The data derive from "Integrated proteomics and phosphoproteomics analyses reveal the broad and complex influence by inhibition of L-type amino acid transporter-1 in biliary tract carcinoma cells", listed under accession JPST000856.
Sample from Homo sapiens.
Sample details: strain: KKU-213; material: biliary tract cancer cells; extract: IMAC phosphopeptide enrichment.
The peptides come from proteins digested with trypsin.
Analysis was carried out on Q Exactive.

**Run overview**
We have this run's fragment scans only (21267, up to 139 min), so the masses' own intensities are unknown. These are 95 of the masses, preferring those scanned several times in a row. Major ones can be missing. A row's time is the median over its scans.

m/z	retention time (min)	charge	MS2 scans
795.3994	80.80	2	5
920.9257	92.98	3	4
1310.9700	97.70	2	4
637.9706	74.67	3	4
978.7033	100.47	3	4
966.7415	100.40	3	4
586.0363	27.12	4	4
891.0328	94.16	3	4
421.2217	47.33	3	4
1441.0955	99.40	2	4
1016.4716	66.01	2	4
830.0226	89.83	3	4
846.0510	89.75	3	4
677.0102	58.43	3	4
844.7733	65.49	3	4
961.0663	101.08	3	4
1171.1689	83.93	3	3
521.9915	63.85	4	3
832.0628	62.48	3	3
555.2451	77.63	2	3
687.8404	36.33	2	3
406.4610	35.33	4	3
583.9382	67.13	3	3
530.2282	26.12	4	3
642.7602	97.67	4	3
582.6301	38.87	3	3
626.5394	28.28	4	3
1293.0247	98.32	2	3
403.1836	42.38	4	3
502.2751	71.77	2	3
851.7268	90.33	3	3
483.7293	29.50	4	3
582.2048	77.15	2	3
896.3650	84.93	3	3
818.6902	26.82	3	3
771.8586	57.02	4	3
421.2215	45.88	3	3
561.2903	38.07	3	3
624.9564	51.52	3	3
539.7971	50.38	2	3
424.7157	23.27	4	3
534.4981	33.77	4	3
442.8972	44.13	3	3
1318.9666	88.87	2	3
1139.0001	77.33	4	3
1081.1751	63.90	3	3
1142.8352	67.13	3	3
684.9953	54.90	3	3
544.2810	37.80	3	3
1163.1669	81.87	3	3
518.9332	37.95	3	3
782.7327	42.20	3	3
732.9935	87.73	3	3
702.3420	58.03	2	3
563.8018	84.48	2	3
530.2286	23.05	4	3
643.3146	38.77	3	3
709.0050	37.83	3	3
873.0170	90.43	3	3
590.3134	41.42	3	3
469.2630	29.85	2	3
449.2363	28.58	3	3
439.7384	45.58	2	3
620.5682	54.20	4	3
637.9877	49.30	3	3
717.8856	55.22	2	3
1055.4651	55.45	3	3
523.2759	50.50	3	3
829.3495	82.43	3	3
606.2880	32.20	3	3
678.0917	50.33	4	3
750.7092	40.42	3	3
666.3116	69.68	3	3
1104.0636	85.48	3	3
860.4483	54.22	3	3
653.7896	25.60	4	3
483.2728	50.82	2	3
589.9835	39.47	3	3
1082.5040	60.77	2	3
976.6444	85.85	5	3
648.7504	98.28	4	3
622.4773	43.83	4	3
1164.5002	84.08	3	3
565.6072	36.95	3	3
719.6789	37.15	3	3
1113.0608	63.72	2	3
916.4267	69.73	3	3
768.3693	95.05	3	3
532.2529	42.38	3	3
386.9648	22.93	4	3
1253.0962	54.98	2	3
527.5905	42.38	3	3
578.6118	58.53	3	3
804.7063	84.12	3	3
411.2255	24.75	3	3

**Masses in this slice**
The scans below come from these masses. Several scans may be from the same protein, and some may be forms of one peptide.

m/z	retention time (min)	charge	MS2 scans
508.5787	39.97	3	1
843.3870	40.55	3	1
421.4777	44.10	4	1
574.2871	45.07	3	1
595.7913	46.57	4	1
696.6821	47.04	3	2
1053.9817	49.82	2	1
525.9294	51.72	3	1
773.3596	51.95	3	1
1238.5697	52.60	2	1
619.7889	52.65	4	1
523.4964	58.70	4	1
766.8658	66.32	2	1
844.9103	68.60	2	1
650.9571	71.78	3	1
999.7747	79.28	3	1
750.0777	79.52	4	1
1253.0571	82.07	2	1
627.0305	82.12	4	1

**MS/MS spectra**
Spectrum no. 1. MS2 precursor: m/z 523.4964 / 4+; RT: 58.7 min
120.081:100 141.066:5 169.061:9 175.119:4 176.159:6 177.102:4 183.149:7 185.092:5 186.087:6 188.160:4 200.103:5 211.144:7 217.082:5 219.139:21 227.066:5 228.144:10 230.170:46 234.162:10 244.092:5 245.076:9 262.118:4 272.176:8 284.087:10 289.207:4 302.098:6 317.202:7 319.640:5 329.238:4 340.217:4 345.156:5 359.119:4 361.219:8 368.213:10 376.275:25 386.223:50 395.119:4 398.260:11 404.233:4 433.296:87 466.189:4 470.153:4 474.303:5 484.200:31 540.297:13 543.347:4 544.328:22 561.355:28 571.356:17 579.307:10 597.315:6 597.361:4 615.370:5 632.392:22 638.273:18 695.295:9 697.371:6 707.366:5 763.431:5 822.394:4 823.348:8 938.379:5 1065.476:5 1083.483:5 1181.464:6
First choice: [TMT6plex]-SS[Phospho]PGGQDEGGFMAQGK[TMT6plex] (secure, 98%)
From: Paxillin (PXN, P49023)
Assignments:
immonium F	120.081
int. GQ	186.087
int. AQ	200.103
int. DE-CO	217.082
int. DE-H2O	227.066
whole tag	230.170
int. QD	244.092
int. DE	245.076
int. GGF	262.118
int. DEG-H2O	284.087
a1	289.207
int. DEG	302.098
b1	317.202
int. DEGG	359.119
y1	376.275
b2-H3PO4	386.223
y2	433.296
b2-H2O	466.189
b2	484.200
b4-H3PO4	540.297
y3-H2O	543.347
y3-NH3	544.328
y3	561.355
b5-H3PO4	597.315
y4-NH3	615.370
y4	632.392
b4	638.273
b5	695.295
y5	763.431
b6	823.348
b7	938.379
b10-H3PO4	1083.483
b10	1181.464

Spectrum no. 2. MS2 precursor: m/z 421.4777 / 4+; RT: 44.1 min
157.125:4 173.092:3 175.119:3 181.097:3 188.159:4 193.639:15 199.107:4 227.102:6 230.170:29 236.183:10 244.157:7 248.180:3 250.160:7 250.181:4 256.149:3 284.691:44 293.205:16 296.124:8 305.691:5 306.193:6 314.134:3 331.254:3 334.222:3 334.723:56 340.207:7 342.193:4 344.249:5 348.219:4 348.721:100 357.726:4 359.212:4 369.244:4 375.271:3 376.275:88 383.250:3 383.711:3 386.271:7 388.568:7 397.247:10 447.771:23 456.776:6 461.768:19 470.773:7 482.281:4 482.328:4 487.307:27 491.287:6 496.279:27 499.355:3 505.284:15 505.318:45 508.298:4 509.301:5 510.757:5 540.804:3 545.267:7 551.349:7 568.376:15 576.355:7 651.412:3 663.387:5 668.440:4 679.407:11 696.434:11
First choice: [TMT6plex]-RLS[Phospho]QPESAEK[TMT6plex] (secure, 99%)
From: Apoptotic chromatin condensation inducer in the nucleus (ACIN1, Q9UKV3)
Assignments:
b1++	193.639
int. PE-CO	199.107
int. PE	227.102
whole tag	230.170
y2-H2O++	244.157
b2++	250.181
b3-H3PO4++	284.691
int. PES-H2O	296.124
int. PES	314.134
b4-H3PO4++	348.721
y1	376.275
b1	386.271
b5-H3PO4++	397.247
b6-H3PO4++	461.768
b2-NH3	482.328
y2-H2O	487.307
b2	499.355
b7-H3PO4++	505.284
y2	505.318
b6++	510.757
b8-H3PO4++	540.804
b7-H2O++	545.267
b3-H3PO4	568.376
y3	576.355
y4	663.387
b4-H3PO4	696.434

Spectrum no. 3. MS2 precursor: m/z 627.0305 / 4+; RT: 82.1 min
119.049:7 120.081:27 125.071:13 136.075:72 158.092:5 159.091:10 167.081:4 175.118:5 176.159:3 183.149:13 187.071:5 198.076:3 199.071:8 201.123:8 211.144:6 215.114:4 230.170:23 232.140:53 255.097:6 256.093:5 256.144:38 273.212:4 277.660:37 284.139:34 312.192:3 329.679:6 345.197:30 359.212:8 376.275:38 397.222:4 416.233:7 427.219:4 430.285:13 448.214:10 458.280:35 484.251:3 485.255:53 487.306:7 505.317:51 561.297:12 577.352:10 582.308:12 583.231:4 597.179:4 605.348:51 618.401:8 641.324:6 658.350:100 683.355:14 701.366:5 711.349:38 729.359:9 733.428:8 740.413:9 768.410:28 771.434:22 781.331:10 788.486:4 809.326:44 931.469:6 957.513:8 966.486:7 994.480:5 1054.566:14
First choice: [TMT6plex]-DIFYYEDDS[Phospho]EGEDIEK[TMT6plex] (favoured, 80%); else [TMT6plex]-DIFYY[Phospho]EDDSEGEDIEK[TMT6plex] (outside chance, 20%)
From: Transcription termination factor 1 (TTF1, Q15361)
Assignments, assuming the first:
immonium F	120.081
immonium Y	136.075
whole tag	230.170
b1	345.197
y1	376.275
a2	430.285
b2	458.280
y2-H2O	487.306
y2	505.317
a3	577.352
b3	605.348
y3	618.401
y4	733.428
a4	740.413
b4	768.410
b5	931.469

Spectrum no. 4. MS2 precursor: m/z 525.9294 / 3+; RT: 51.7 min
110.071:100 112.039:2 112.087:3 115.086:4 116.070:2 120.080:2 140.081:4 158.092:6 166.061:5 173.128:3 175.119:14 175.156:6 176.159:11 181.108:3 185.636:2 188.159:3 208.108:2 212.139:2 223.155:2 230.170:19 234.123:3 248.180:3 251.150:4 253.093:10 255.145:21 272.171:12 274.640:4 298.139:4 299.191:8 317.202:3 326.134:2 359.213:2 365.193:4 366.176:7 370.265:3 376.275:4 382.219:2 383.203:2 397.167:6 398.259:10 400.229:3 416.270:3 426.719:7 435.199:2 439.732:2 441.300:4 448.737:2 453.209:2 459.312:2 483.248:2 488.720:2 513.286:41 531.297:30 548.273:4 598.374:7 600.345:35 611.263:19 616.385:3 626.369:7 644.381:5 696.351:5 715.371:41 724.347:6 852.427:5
First choice: [TMT6plex]-S[Phospho]VDIHDSIQPR (secure, 99%)
From: Brefeldin A-inhibited guanine nucleotide-exchange protein 1 (ARFGEF1, Q9Y6D6)
Assignments:
immonium H	110.071
immonium R-NH3	112.087
y1-NH3	158.092
y1	175.119
int. IH-CO	223.155
whole tag	230.170
int. IH	251.150
int. HD	253.093
y2-NH3	255.145
y2	272.171
int. DIH	366.176
b5-H3PO4++	382.219
y3-NH3	383.203
b1	397.167
b2-H3PO4	398.259
y3	400.229
y7++	426.719
b6-H3PO4++	439.732
int. IHDS	453.209
b7-H3PO4++	483.248
b6++	488.720
b3-H3PO4	513.286
y5	600.345
b3	611.263
b4-H3PO4	626.369
a4	696.351
y6	715.371
b4	724.347
y7	852.427

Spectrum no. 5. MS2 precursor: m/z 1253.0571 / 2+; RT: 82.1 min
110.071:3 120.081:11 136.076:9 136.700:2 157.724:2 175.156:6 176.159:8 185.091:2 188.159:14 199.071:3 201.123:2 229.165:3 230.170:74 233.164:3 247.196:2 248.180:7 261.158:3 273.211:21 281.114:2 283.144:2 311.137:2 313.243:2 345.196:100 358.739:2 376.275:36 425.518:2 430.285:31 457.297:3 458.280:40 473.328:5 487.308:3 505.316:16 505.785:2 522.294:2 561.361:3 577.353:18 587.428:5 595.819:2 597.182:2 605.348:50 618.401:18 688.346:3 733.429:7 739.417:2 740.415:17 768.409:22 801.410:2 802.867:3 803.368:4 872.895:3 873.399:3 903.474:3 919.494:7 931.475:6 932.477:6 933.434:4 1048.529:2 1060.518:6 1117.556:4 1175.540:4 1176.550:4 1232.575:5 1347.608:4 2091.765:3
First choice: [TMT6plex]-DIFYYEDDS[Phospho]EGEDIEK[TMT6plex] (secure, 99%)
From: Transcription termination factor 1 (TTF1, Q15361)
Assignments:
immonium F	120.081
immonium Y	136.076
whole tag	230.170
int. IF-CO	233.164
int. IF	261.158
int. FY-CO	283.144
int. FY	311.137
b1	345.196
y1	376.275
a2	430.285
b2	458.280
y2-H2O	487.308
y2	505.316
a3	577.353
b3	605.348
y3	618.401
y4	733.429
a4	740.415
b4	768.409
a5	903.474
y6	919.494
b5	931.475
b5 isotope	932.477
y7	1048.529
b6	1060.518
y8-H3PO4	1117.556
b7	1175.540
b7 isotope	1176.550
y9-H3PO4	1232.575
y10-H3PO4	1347.608

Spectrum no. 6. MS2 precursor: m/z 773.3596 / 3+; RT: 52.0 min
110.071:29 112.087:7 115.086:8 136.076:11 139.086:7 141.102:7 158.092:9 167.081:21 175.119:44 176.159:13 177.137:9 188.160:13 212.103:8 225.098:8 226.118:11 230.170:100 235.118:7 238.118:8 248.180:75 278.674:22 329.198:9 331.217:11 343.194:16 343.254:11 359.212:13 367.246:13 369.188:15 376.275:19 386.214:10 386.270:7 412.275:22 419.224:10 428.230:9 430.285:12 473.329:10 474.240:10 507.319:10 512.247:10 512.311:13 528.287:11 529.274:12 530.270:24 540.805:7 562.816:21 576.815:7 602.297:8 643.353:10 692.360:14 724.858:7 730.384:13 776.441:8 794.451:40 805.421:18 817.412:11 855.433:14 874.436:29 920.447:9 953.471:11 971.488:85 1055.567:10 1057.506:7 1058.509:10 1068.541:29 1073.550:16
First choice: [TMT6plex]-LSPS[Phospho]TSGPHSHDYLPQER picked at isotope +1 (outside chance, 25%); else [TMT6plex]-LSPSTSGPHS[Phospho]HDYLPQER picked at isotope +1 (outside chance, 20%); else [TMT6plex]-LS[Phospho]PSTSGPHSHDYLPQER picked at isotope +1 (outside chance, 20%); else [TMT6plex]-LSPSTS[Phospho]GPHSHDYLPQER picked at isotope +1 (outside chance, 10%)
From: Helicase MOV-10 (MOV10, Q9HCE1), if the peptide is right
Assignments, assuming the first:
immonium H	110.071
immonium R-NH3	112.087
immonium Y	136.076
y1-NH3	158.092
y1	175.119
whole tag	230.170
b1	343.254
b2-H2O	412.275
b2	430.285
y4-NH3	512.247
y4	529.274
y6	805.421
y7	920.447
y8	1057.506
y8 isotope	1058.509

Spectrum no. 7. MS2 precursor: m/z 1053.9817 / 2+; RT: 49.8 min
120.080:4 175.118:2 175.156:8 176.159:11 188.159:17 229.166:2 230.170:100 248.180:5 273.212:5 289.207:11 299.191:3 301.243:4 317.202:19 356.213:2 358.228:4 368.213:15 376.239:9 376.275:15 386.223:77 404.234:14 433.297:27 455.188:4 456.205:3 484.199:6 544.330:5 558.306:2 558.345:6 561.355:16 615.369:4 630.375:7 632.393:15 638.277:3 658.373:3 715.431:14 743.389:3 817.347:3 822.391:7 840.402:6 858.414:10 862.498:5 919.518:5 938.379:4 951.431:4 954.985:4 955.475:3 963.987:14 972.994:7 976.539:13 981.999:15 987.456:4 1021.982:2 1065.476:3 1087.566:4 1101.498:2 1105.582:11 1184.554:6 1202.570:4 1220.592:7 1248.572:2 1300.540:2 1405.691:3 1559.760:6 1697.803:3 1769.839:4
Against scan 1, the neutral mass is about 15.99 Da heavier. The peaks in common include that scan's b1, b2, b4, b7, y1, y2, y3 and y4.
First choice: [TMT6plex]-SS[Phospho]PGGQDEGGFM[Oxidation]AQGK[TMT6plex] (secure, 98%)
From: Paxillin (PXN, P49023)
Assignments:
immonium F	120.080
whole tag	230.170
a1	289.207
b1	317.202
y1	376.275
b2-H3PO4	386.223
y2	433.297
int. PGGQD	455.188
a2	456.205
b2	484.199
y3-NH3	544.330
y3	561.355
y4-NH3	615.369
y4	632.393
b4	638.277
y5-CH4SO	715.431
b7-H3PO4	840.402
y6-CH4SO	862.498
y7-CH4SO	919.518
b7	938.379
y8-CH4SO	976.539
precursor-CH4SO++	1021.982
y9-CH4SO	1105.582
y12-CH4SO	1405.691
y14-CH4SO	1559.760

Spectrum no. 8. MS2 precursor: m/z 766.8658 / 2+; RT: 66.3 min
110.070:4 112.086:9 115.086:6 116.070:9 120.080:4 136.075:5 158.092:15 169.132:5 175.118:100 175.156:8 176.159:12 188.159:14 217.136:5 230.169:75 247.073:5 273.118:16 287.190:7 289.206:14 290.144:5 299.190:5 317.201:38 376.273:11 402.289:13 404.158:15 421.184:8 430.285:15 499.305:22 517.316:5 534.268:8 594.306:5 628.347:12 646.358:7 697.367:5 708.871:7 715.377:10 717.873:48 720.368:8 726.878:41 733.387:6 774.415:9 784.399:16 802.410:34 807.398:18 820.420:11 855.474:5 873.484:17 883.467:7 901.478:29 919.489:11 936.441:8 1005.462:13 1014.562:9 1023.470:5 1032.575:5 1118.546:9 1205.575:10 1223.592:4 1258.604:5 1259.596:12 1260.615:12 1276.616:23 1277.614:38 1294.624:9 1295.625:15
First choice: [TMT6plex]-SLS[Phospho]ESSVIMDR (favoured, 75%); else [TMT6plex]-SLSES[Phospho]SVIMDR (outside chance, 15%); else [TMT6plex]-SLSESS[Phospho]VIMDR (outside chance, 10%)
From: Zinc finger protein 106 (ZNF106, Q9H2Y7)
Assignments, assuming the first:
immonium R-NH3	112.086
y1-NH3	158.092
y1	175.118
whole tag	230.169
int. MD	247.073
y2-NH3	273.118
a1	289.206
y2	290.144
b1	317.201
a2	402.289
y3-NH3	404.158
y3	421.184
b2	430.285
b3-H3PO4	499.305
y4	534.268
b4-H3PO4	628.347
b5-H3PO4	715.377
precursor-H3PO4++	717.873
y6	720.368
b6-H3PO4	802.410
y7	807.398
b7-H3PO4	901.478
y8	936.441
y9-H3PO4	1005.462
b8-H3PO4	1014.562
y10-H3PO4	1118.546

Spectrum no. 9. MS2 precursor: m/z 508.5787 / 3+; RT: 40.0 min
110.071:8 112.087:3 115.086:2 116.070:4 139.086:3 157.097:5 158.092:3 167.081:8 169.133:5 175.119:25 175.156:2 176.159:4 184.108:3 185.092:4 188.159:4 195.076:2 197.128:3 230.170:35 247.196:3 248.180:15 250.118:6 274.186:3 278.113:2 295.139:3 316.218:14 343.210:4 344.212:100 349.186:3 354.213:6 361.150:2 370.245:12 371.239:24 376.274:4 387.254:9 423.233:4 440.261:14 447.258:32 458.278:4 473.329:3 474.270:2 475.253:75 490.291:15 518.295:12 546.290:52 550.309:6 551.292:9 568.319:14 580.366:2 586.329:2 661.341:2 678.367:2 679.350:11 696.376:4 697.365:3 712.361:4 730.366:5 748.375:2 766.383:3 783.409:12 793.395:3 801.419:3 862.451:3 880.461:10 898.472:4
First choice: [TMT6plex]-NMAPSQQS[Phospho]PVR (probable, 85%); else [TMT6plex]-NMAPS[Phospho]QQSPVR (outside chance, 10%)
From: Abl interactor 2 (ABI2, Q9NYB9)
Assignments, assuming the first:
immonium R-NH3	112.087
int. PS-CO	157.097
y1-NH3	158.092
int. PS-H2O	167.081
int. PV-CO	169.133
y1	175.119
int. PS	185.092
int. PV	197.128
whole tag	230.170
y2	274.186
a1	316.218
b1	344.212
y3-NH3	354.213
y3	371.239
y4-H3PO4	440.261
a2	447.258
b2	475.253
a3	518.295
b3	546.290
y5-H3PO4	568.319
y6-H3PO4	696.376
b5-H2O	712.361
y7-H3PO4	783.409
y8-H3PO4	880.461

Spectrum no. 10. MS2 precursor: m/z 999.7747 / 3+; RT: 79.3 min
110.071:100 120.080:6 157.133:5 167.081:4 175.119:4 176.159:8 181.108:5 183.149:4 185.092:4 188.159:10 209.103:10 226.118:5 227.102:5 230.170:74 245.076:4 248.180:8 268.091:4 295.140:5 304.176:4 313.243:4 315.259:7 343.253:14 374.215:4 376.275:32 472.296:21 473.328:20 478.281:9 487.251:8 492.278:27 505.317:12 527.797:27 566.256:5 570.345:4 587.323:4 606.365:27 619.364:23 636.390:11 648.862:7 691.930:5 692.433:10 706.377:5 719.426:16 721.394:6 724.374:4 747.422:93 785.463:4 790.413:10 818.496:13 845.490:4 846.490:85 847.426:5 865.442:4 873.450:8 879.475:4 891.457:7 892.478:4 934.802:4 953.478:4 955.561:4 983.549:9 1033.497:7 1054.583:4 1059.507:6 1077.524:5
First choice: [TMT6plex]-IEFQVHALEDES[Phospho]DGETS[Phospho]DTEK[TMT6plex] (probable, 90%); else [TMT6plex]-IEFQVHALEDES[Phospho]DGET[Phospho]SDTEK[TMT6plex] (outside chance, 10%)
From: Zinc finger protein 106 (ZNF106, Q9H2Y7)
Assignments, assuming the first:
immonium H	110.071
immonium F	120.080
int. HA-CO	181.108
int. HA	209.103
whole tag	230.170
int. ED	245.076
a1	315.259
b1	343.253
y1	376.275
b2	472.296
b6++	492.278
y2	505.317
b7++	527.797
y3	606.365
b3	619.364
b9++	648.862
b10++	706.377
a4	719.426
y4	721.394
b4	747.422
y5-H3PO4	790.413
a5	818.496
b5	846.490
y6-H3PO4	891.457
b6	983.549
b7	1054.583
y8-H3PO4	1077.524

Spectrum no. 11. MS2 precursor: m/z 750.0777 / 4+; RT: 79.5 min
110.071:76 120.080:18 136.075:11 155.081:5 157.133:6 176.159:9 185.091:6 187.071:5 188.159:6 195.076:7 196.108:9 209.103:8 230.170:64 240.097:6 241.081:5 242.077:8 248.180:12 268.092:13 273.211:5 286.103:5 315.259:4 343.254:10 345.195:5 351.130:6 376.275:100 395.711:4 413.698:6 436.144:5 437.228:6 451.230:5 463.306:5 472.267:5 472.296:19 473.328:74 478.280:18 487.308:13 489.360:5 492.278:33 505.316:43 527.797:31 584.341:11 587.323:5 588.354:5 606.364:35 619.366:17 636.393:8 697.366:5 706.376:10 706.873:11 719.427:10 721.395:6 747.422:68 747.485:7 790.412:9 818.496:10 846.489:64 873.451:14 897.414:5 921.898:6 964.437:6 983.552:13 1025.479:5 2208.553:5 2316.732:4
The same neutral mass as scan 10, in a different charge state and at about the same time. A modification may sit on another residue here, which would move the fragments between the two sites. Recurring here: scan 10's b6, b6++, b7++, b10++, y1, y2, y3 and y4.
First choice: [TMT6plex]-IEFQVHALEDESDGET[Phospho]S[Phospho]DTEK[TMT6plex] (uncertain, 50%); else [TMT6plex]-IEFQVHALEDES[Phospho]DGETS[Phospho]DTEK[TMT6plex] (outside chance, 35%)
From: Zinc finger protein 106 (ZNF106, Q9H2Y7)
Assignments, assuming the first:
immonium H	110.071
immonium F	120.080
int. GE	187.071
int. HA	209.103
whole tag	230.170
a1	315.259
b1	343.254
y1	376.275
y5-H3PO4++	395.711
int. HALE	451.230
b2	472.296
y2-H2O	487.308
b6++	492.278
y2	505.316
b7++	527.797
b8++	584.341
y3-H2O	588.354
y3	606.364
b3	619.366
b10-H2O++	697.366
b10++	706.376
b10++ isotope	706.873
a4	719.427
y4	721.395
b4	747.422
y5-H3PO4	790.412
a5	818.496
b5	846.489
b6	983.552

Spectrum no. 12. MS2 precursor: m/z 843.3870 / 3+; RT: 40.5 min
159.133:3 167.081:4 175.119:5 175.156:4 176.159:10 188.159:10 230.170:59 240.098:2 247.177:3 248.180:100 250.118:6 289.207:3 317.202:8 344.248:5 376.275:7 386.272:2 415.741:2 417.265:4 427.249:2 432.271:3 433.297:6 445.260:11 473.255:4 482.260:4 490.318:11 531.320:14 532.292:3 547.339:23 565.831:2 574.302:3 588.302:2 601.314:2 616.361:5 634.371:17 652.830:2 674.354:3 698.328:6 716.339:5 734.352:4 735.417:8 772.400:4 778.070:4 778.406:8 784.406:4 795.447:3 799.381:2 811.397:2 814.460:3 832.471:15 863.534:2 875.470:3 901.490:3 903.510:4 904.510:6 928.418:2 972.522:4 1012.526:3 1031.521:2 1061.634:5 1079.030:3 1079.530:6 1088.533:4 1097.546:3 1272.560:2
First choice: [TMT6plex]-TC[Carbamidomethyl]SDGGPSSELAHS[Phospho]PTNSGK[TMT6plex] picked at isotope +1 (uncertain, 60%); else [TMT6plex]-TC[Carbamidomethyl]S[Phospho]DGGPSSELAHSPTNSGK[TMT6plex] picked at isotope +1 (outside chance, 15%)
From: Inactive tyrosine-protein kinase PRAG1 (PRAG1, Q86YV5), if the peptide is right
Assignments, assuming the first:
whole tag	230.170
y1	376.275
y2	433.297
y4-H2O	616.361
y4	634.371
y11-H2O++	716.339
y5	735.417
y6-H2O	814.460
y6	832.471
y7-H3PO4	901.490

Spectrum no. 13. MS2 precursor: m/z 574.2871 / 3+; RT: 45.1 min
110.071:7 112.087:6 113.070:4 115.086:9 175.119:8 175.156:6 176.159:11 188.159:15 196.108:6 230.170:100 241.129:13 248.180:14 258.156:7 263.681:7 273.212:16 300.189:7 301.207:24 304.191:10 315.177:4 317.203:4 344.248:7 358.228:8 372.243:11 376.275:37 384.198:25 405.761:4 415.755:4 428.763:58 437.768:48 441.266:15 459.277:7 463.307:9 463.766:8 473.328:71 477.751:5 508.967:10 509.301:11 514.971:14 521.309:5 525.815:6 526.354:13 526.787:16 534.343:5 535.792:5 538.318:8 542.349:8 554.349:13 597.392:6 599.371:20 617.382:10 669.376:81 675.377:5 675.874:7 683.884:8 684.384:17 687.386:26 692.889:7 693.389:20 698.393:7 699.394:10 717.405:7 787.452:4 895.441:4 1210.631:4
First choice: [TMT6plex]-AAS[Phospho]LDTRGS[Phospho]PK[TMT6plex] (probable, 95%)
From: Voltage-dependent calcium channel beta subunit-associated regulatory protein (CBARP, Q8N350)
Assignments:
immonium R-NH3	112.087
whole tag	230.170
int. TR	258.156
a1	273.212
y4-H3PO4++	300.189
b1	301.207
int. TRG	315.177
a2	344.248
b2	372.243
y1	376.275
y6-H3PO4++	428.763
b3-H3PO4	441.266
b7-H3PO4++	463.766
y2	473.328
y6++	477.751
y3-H3PO4	542.349
b4-H3PO4	554.349
y4-H3PO4	599.371
b5-H3PO4	669.376

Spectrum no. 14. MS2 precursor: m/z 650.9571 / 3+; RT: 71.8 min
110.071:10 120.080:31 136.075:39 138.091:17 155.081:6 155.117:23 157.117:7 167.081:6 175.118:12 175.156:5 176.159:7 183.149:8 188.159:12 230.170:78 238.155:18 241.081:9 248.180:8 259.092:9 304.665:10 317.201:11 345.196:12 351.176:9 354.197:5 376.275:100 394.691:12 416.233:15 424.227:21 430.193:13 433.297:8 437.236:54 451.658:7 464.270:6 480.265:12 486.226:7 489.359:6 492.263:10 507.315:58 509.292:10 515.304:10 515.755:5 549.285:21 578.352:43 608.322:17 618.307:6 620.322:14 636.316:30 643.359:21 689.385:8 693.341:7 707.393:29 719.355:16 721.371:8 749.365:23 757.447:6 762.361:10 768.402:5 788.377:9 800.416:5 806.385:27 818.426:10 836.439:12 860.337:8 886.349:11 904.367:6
First choice: [TMT6plex]-SYS[Phospho]STS[Phospho]IEEAMK[TMT6plex] (outside chance, 35%); else [TMT6plex]-SYS[Phospho]ST[Phospho]SIEEAMK[TMT6plex] (outside chance, 35%); else [TMT6plex]-SYSS[Phospho]T[Phospho]SIEEAMK[TMT6plex] (outside chance, 10%); else [TMT6plex]-SYSS[Phospho]TS[Phospho]IEEAMK[TMT6plex] (outside chance, 10%)
From: RalBP1-associated Eps domain-containing protein 2 (REPS2, Q8NFH8)
Assignments, assuming the first:
immonium Y	136.075
whole tag	230.170
b1	317.201
y4-H2O++	345.196
y4++	354.197
y1	376.275
b2	480.265
y2	507.315
b3-H3PO4	549.285
y3	578.352
b4-H3PO4	636.316
y4-H2O	689.385
y4	707.393
y5-H2O	818.426
y5	836.439
b6-H3PO4	904.367

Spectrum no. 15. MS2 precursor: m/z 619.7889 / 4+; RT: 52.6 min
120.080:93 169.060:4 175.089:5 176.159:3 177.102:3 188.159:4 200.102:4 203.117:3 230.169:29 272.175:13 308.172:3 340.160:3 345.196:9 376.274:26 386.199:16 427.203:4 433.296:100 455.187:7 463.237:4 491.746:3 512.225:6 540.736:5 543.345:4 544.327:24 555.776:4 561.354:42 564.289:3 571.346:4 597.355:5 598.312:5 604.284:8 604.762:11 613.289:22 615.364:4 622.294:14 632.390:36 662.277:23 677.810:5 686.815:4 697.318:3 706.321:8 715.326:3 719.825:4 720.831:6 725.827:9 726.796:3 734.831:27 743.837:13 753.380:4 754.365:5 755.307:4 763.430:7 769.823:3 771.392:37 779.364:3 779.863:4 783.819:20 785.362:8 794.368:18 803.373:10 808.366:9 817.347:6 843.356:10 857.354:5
Against scan 1, the neutral mass is about 385.17 Da heavier. Recurring here: that scan's y1, y2, y3, y4 and y5.
First choice: [TMT6plex]-DGGRSS[Phospho]PGGQDEGGFMAQGK[TMT6plex] (favoured, 80%); else [TMT6plex]-DGGRS[Phospho]SPGGQDEGGFMAQGK[TMT6plex] (outside chance, 15%)
From: Paxillin (PXN, P49023)
Assignments, assuming the first:
immonium F	120.080
int. AQ	200.102
whole tag	230.169
b4++	308.172
int. PGGQ	340.160
b1	345.196
y1	376.274
b6-H3PO4++	386.199
y2	433.296
int. PGGQD	455.187
b8-H3PO4++	463.237
b9-H3PO4++	491.746
b8++	512.225
b9++	540.736
y3-H2O	543.345
y3-NH3	544.327
b10-H3PO4++	555.776
y3	561.354
b4-NH3	598.312
b10++	604.762
b11-H3PO4++	613.289
y4-NH3	615.364
y4	632.390
b11++	662.277
b12-H3PO4++	677.810
b13-H3PO4++	706.321
b12++	726.796
b14-H3PO4++	734.831
b13++	755.307
y5	763.430
b6-H3PO4	771.392
b14++	783.819
b15-H3PO4++	808.366
b15++	857.354

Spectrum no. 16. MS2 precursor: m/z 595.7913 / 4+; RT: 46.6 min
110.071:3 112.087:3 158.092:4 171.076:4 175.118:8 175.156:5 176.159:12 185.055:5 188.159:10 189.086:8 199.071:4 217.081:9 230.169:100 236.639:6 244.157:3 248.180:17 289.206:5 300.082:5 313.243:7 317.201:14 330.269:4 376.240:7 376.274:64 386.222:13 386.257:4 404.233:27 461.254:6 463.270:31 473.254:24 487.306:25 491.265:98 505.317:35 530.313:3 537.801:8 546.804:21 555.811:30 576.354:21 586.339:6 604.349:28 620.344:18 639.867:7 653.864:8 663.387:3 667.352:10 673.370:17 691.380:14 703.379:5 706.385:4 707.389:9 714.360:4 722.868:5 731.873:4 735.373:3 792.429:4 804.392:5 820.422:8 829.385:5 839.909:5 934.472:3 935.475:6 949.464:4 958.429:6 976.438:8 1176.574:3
First choice: [TMT6plex]-SSSISEEK[TMT6plex]GDS[Phospho]DDEK[TMT6plex] (secure, 99%)
From: Apoptotic chromatin condensation inducer in the nucleus (ACIN1, Q9UKV3)
Assignments:
int. SE-CO	189.086
int. SE-H2O	199.071
int. SE	217.081
whole tag	230.169
y2-H2O++	244.157
a1	289.206
b1	317.201
a2	376.240
y1	376.274
b2-H2O	386.222
b2	404.233
a3	463.270
b3-H2O	473.254
y2-H2O	487.306
b3	491.265
y2	505.317
int. K[TMT6plex]GD	530.313
a4	576.354
b4-H2O	586.339
b4	604.349
y3	620.344
b8++	653.864
a5	663.387
y8-H3PO4++	667.352
b5-H2O	673.370
b5	691.380
int. SEEK[TMT6plex]	703.379
y9-H3PO4++	731.873
y4	735.373
a6	792.429
y5-H3PO4	804.392
b6	820.422
y11-H3PO4++	839.909
b7	949.464
y7-H3PO4	976.438

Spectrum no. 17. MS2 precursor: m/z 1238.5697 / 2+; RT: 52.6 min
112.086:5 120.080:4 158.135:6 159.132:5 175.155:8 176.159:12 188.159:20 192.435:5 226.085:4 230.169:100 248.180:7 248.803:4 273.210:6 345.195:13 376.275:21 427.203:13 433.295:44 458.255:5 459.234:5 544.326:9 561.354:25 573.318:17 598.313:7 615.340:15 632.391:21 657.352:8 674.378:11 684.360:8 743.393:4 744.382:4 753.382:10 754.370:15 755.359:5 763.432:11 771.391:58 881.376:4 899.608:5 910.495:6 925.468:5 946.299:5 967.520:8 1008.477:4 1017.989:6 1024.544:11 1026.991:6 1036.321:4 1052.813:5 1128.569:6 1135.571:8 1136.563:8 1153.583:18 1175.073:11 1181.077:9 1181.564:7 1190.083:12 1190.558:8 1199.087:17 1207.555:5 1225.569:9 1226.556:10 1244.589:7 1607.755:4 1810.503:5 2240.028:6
Compared with scan 1, this peptide measures about 385.17 Da heavier. Shared peaks include scan 1's y1, y2, y3, y4 and y5.
First choice: [TMT6plex]-DGGRSS[Phospho]PGGQDEGGFMAQGK[TMT6plex] (probable, 90%); else [TMT6plex]-DGGRS[Phospho]SPGGQDEGGFMAQGK[TMT6plex] (outside chance, 10%)
From: Paxillin (PXN, P49023)
Assignments, assuming the first:
immonium R-NH3	112.086
immonium F	120.080
whole tag	230.169
b1	345.195
y1	376.275
y2	433.295
b3	459.234
y3-NH3	544.326
y3	561.354
b4-NH3	598.313
b4	615.340
y4	632.391
b5-H2O	684.360
y5	763.432
b6-H3PO4	771.391
y6	910.495
b8-H3PO4	925.468
y7	967.520
y8	1024.544
y9-H2O	1135.571
y9-NH3	1136.563
y9	1153.583
b11-H3PO4	1225.569
y14	1607.755

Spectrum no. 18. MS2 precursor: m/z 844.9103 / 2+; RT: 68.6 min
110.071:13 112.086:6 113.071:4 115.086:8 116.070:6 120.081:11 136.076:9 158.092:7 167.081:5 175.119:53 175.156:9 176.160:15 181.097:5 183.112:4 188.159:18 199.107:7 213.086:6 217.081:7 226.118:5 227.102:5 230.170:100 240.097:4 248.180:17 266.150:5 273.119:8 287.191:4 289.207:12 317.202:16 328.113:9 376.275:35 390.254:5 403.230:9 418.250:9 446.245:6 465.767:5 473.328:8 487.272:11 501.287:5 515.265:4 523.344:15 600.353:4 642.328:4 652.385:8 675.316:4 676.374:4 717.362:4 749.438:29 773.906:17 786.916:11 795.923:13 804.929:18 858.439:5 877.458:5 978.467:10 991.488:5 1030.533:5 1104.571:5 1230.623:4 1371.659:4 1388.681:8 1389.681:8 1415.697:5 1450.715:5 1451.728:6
First choice: [TMT6plex]-STS[Phospho]LGSNLSELDR picked at isotope +1 (favoured, 70%); else [TMT6plex]-STSLGS[Phospho]NLSELDR picked at isotope +1 (outside chance, 15%)
From: Paxillin (PXN, P49023)
Assignments, assuming the first:
immonium R-NH3	112.086
y1-NH3	158.092
y1	175.119
whole tag	230.170
y2-NH3	273.119
a1	289.207
b1	317.202
a2	390.254
y3	403.230
b2	418.250
b3-H3PO4	487.272
b4-H3PO4	600.353
b7-H3PO4	858.439
b12-H3PO4	1415.697

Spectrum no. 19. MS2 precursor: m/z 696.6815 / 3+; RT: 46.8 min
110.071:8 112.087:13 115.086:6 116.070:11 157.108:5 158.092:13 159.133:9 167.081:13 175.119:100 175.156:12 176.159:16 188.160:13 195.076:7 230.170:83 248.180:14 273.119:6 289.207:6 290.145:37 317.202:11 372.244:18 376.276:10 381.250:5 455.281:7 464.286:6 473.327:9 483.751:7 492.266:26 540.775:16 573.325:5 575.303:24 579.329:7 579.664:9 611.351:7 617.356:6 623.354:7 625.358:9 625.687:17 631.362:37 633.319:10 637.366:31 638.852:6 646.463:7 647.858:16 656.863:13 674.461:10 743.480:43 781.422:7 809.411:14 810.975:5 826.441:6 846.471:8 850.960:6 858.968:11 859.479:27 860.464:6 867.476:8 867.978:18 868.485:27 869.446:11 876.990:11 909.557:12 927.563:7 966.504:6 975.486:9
First choice: [TMT6plex]-SK[TMT6plex]S[Phospho]PS[Phospho]PPRLTEDR (secure, 99%)
From: Apoptotic chromatin condensation inducer in the nucleus (ACIN1, Q9UKV3)
Assignments:
immonium R-NH3	112.087
y1-H2O	157.108
y1-NH3	158.092
y1	175.119
whole tag	230.170
y2-NH3	273.119
a1	289.207
y2	290.145
b1	317.202
b3-H3PO4++	372.244
y8-NH3++	483.751
y8++	492.266
y10-H3PO4++	575.303
y5	633.319
a2	646.463
b2	674.461
b3-H3PO4	743.480
b11-H3PO4++	850.960
y7-NH3	869.446
y8-NH3	966.504

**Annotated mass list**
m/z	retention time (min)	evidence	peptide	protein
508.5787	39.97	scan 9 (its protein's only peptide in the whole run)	[TMT6plex]-NMAPSQQS[Phospho]PVR (site uncertain)	ABI2 (rests on one peptide)
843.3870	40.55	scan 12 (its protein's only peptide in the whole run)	[TMT6plex]-TC[Carbamidomethyl]SDGGPSSELAHS[Phospho]PTNSGK[TMT6plex] picked at isotope +1 (uncertain)	PRAG1, if the peptide is right (rests on one peptide)
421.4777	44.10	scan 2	[TMT6plex]-RLS[Phospho]QPESAEK[TMT6plex]	ACIN1
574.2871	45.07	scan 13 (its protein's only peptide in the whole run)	[TMT6plex]-AAS[Phospho]LDTRGS[Phospho]PK[TMT6plex]	CBARP (rests on one peptide)
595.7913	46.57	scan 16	[TMT6plex]-SSSISEEK[TMT6plex]GDS[Phospho]DDEK[TMT6plex]	ACIN1
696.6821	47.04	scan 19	[TMT6plex]-SK[TMT6plex]S[Phospho]PS[Phospho]PPRLTEDR	ACIN1
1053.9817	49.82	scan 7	[TMT6plex]-SS[Phospho]PGGQDEGGFM[Oxidation]AQGK[TMT6plex]	PXN
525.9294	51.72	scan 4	[TMT6plex]-S[Phospho]VDIHDSIQPR	ARFGEF1
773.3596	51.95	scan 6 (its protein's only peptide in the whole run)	[TMT6plex]-LSPS[Phospho]TSGPHSHDYLPQER picked at isotope +1 (only a guess)	MOV10, if the peptide is right (rests on one peptide)
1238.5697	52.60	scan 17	[TMT6plex]-DGGRSS[Phospho]PGGQDEGGFMAQGK[TMT6plex] (site uncertain)	PXN
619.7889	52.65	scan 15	[TMT6plex]-DGGRSS[Phospho]PGGQDEGGFMAQGK[TMT6plex] (site uncertain)	PXN
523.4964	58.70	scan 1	[TMT6plex]-SS[Phospho]PGGQDEGGFMAQGK[TMT6plex]	PXN
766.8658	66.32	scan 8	[TMT6plex]-SLS[Phospho]ESSVIMDR (site uncertain)	ZNF106
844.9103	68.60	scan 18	[TMT6plex]-STS[Phospho]LGSNLSELDR picked at isotope +1 (site uncertain)	PXN
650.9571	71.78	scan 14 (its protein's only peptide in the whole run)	[TMT6plex]-SYS[Phospho]STS[Phospho]IEEAMK[TMT6plex] (site uncertain)	REPS2 (rests on one peptide)
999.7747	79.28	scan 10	[TMT6plex]-IEFQVHALEDES[Phospho]DGETS[Phospho]DTEK[TMT6plex] (site uncertain)	ZNF106
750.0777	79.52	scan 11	[TMT6plex]-IEFQVHALEDESDGET[Phospho]S[Phospho]DTEK[TMT6plex] (site uncertain)	ZNF106
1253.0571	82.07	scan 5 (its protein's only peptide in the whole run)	[TMT6plex]-DIFYYEDDS[Phospho]EGEDIEK[TMT6plex]	TTF1 (rests on one peptide)
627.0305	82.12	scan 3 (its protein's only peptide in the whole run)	[TMT6plex]-DIFYYEDDS[Phospho]EGEDIEK[TMT6plex] (site uncertain)	TTF1 (rests on one peptide)

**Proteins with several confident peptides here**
- Scans 1, 7, 15, 17 and 18: 3 peptides of Paxillin (PXN, P49023). These scans cover residues 135-147 and 298-317 of its 591 residues.
- Scans 2, 16 and 19: 3 peptides of Apoptotic chromatin condensation inducer in the nucleus (ACIN1, Q9UKV3). These scans cover residues 206-220, 384-396 and 708-717 of its 1341 residues.
- Scans 8, 10 and 11: 2 peptides of Zinc finger protein 106 (ZNF106, Q9H2Y7). These scans cover residues 579-599 and 859-869 of its 1883 residues.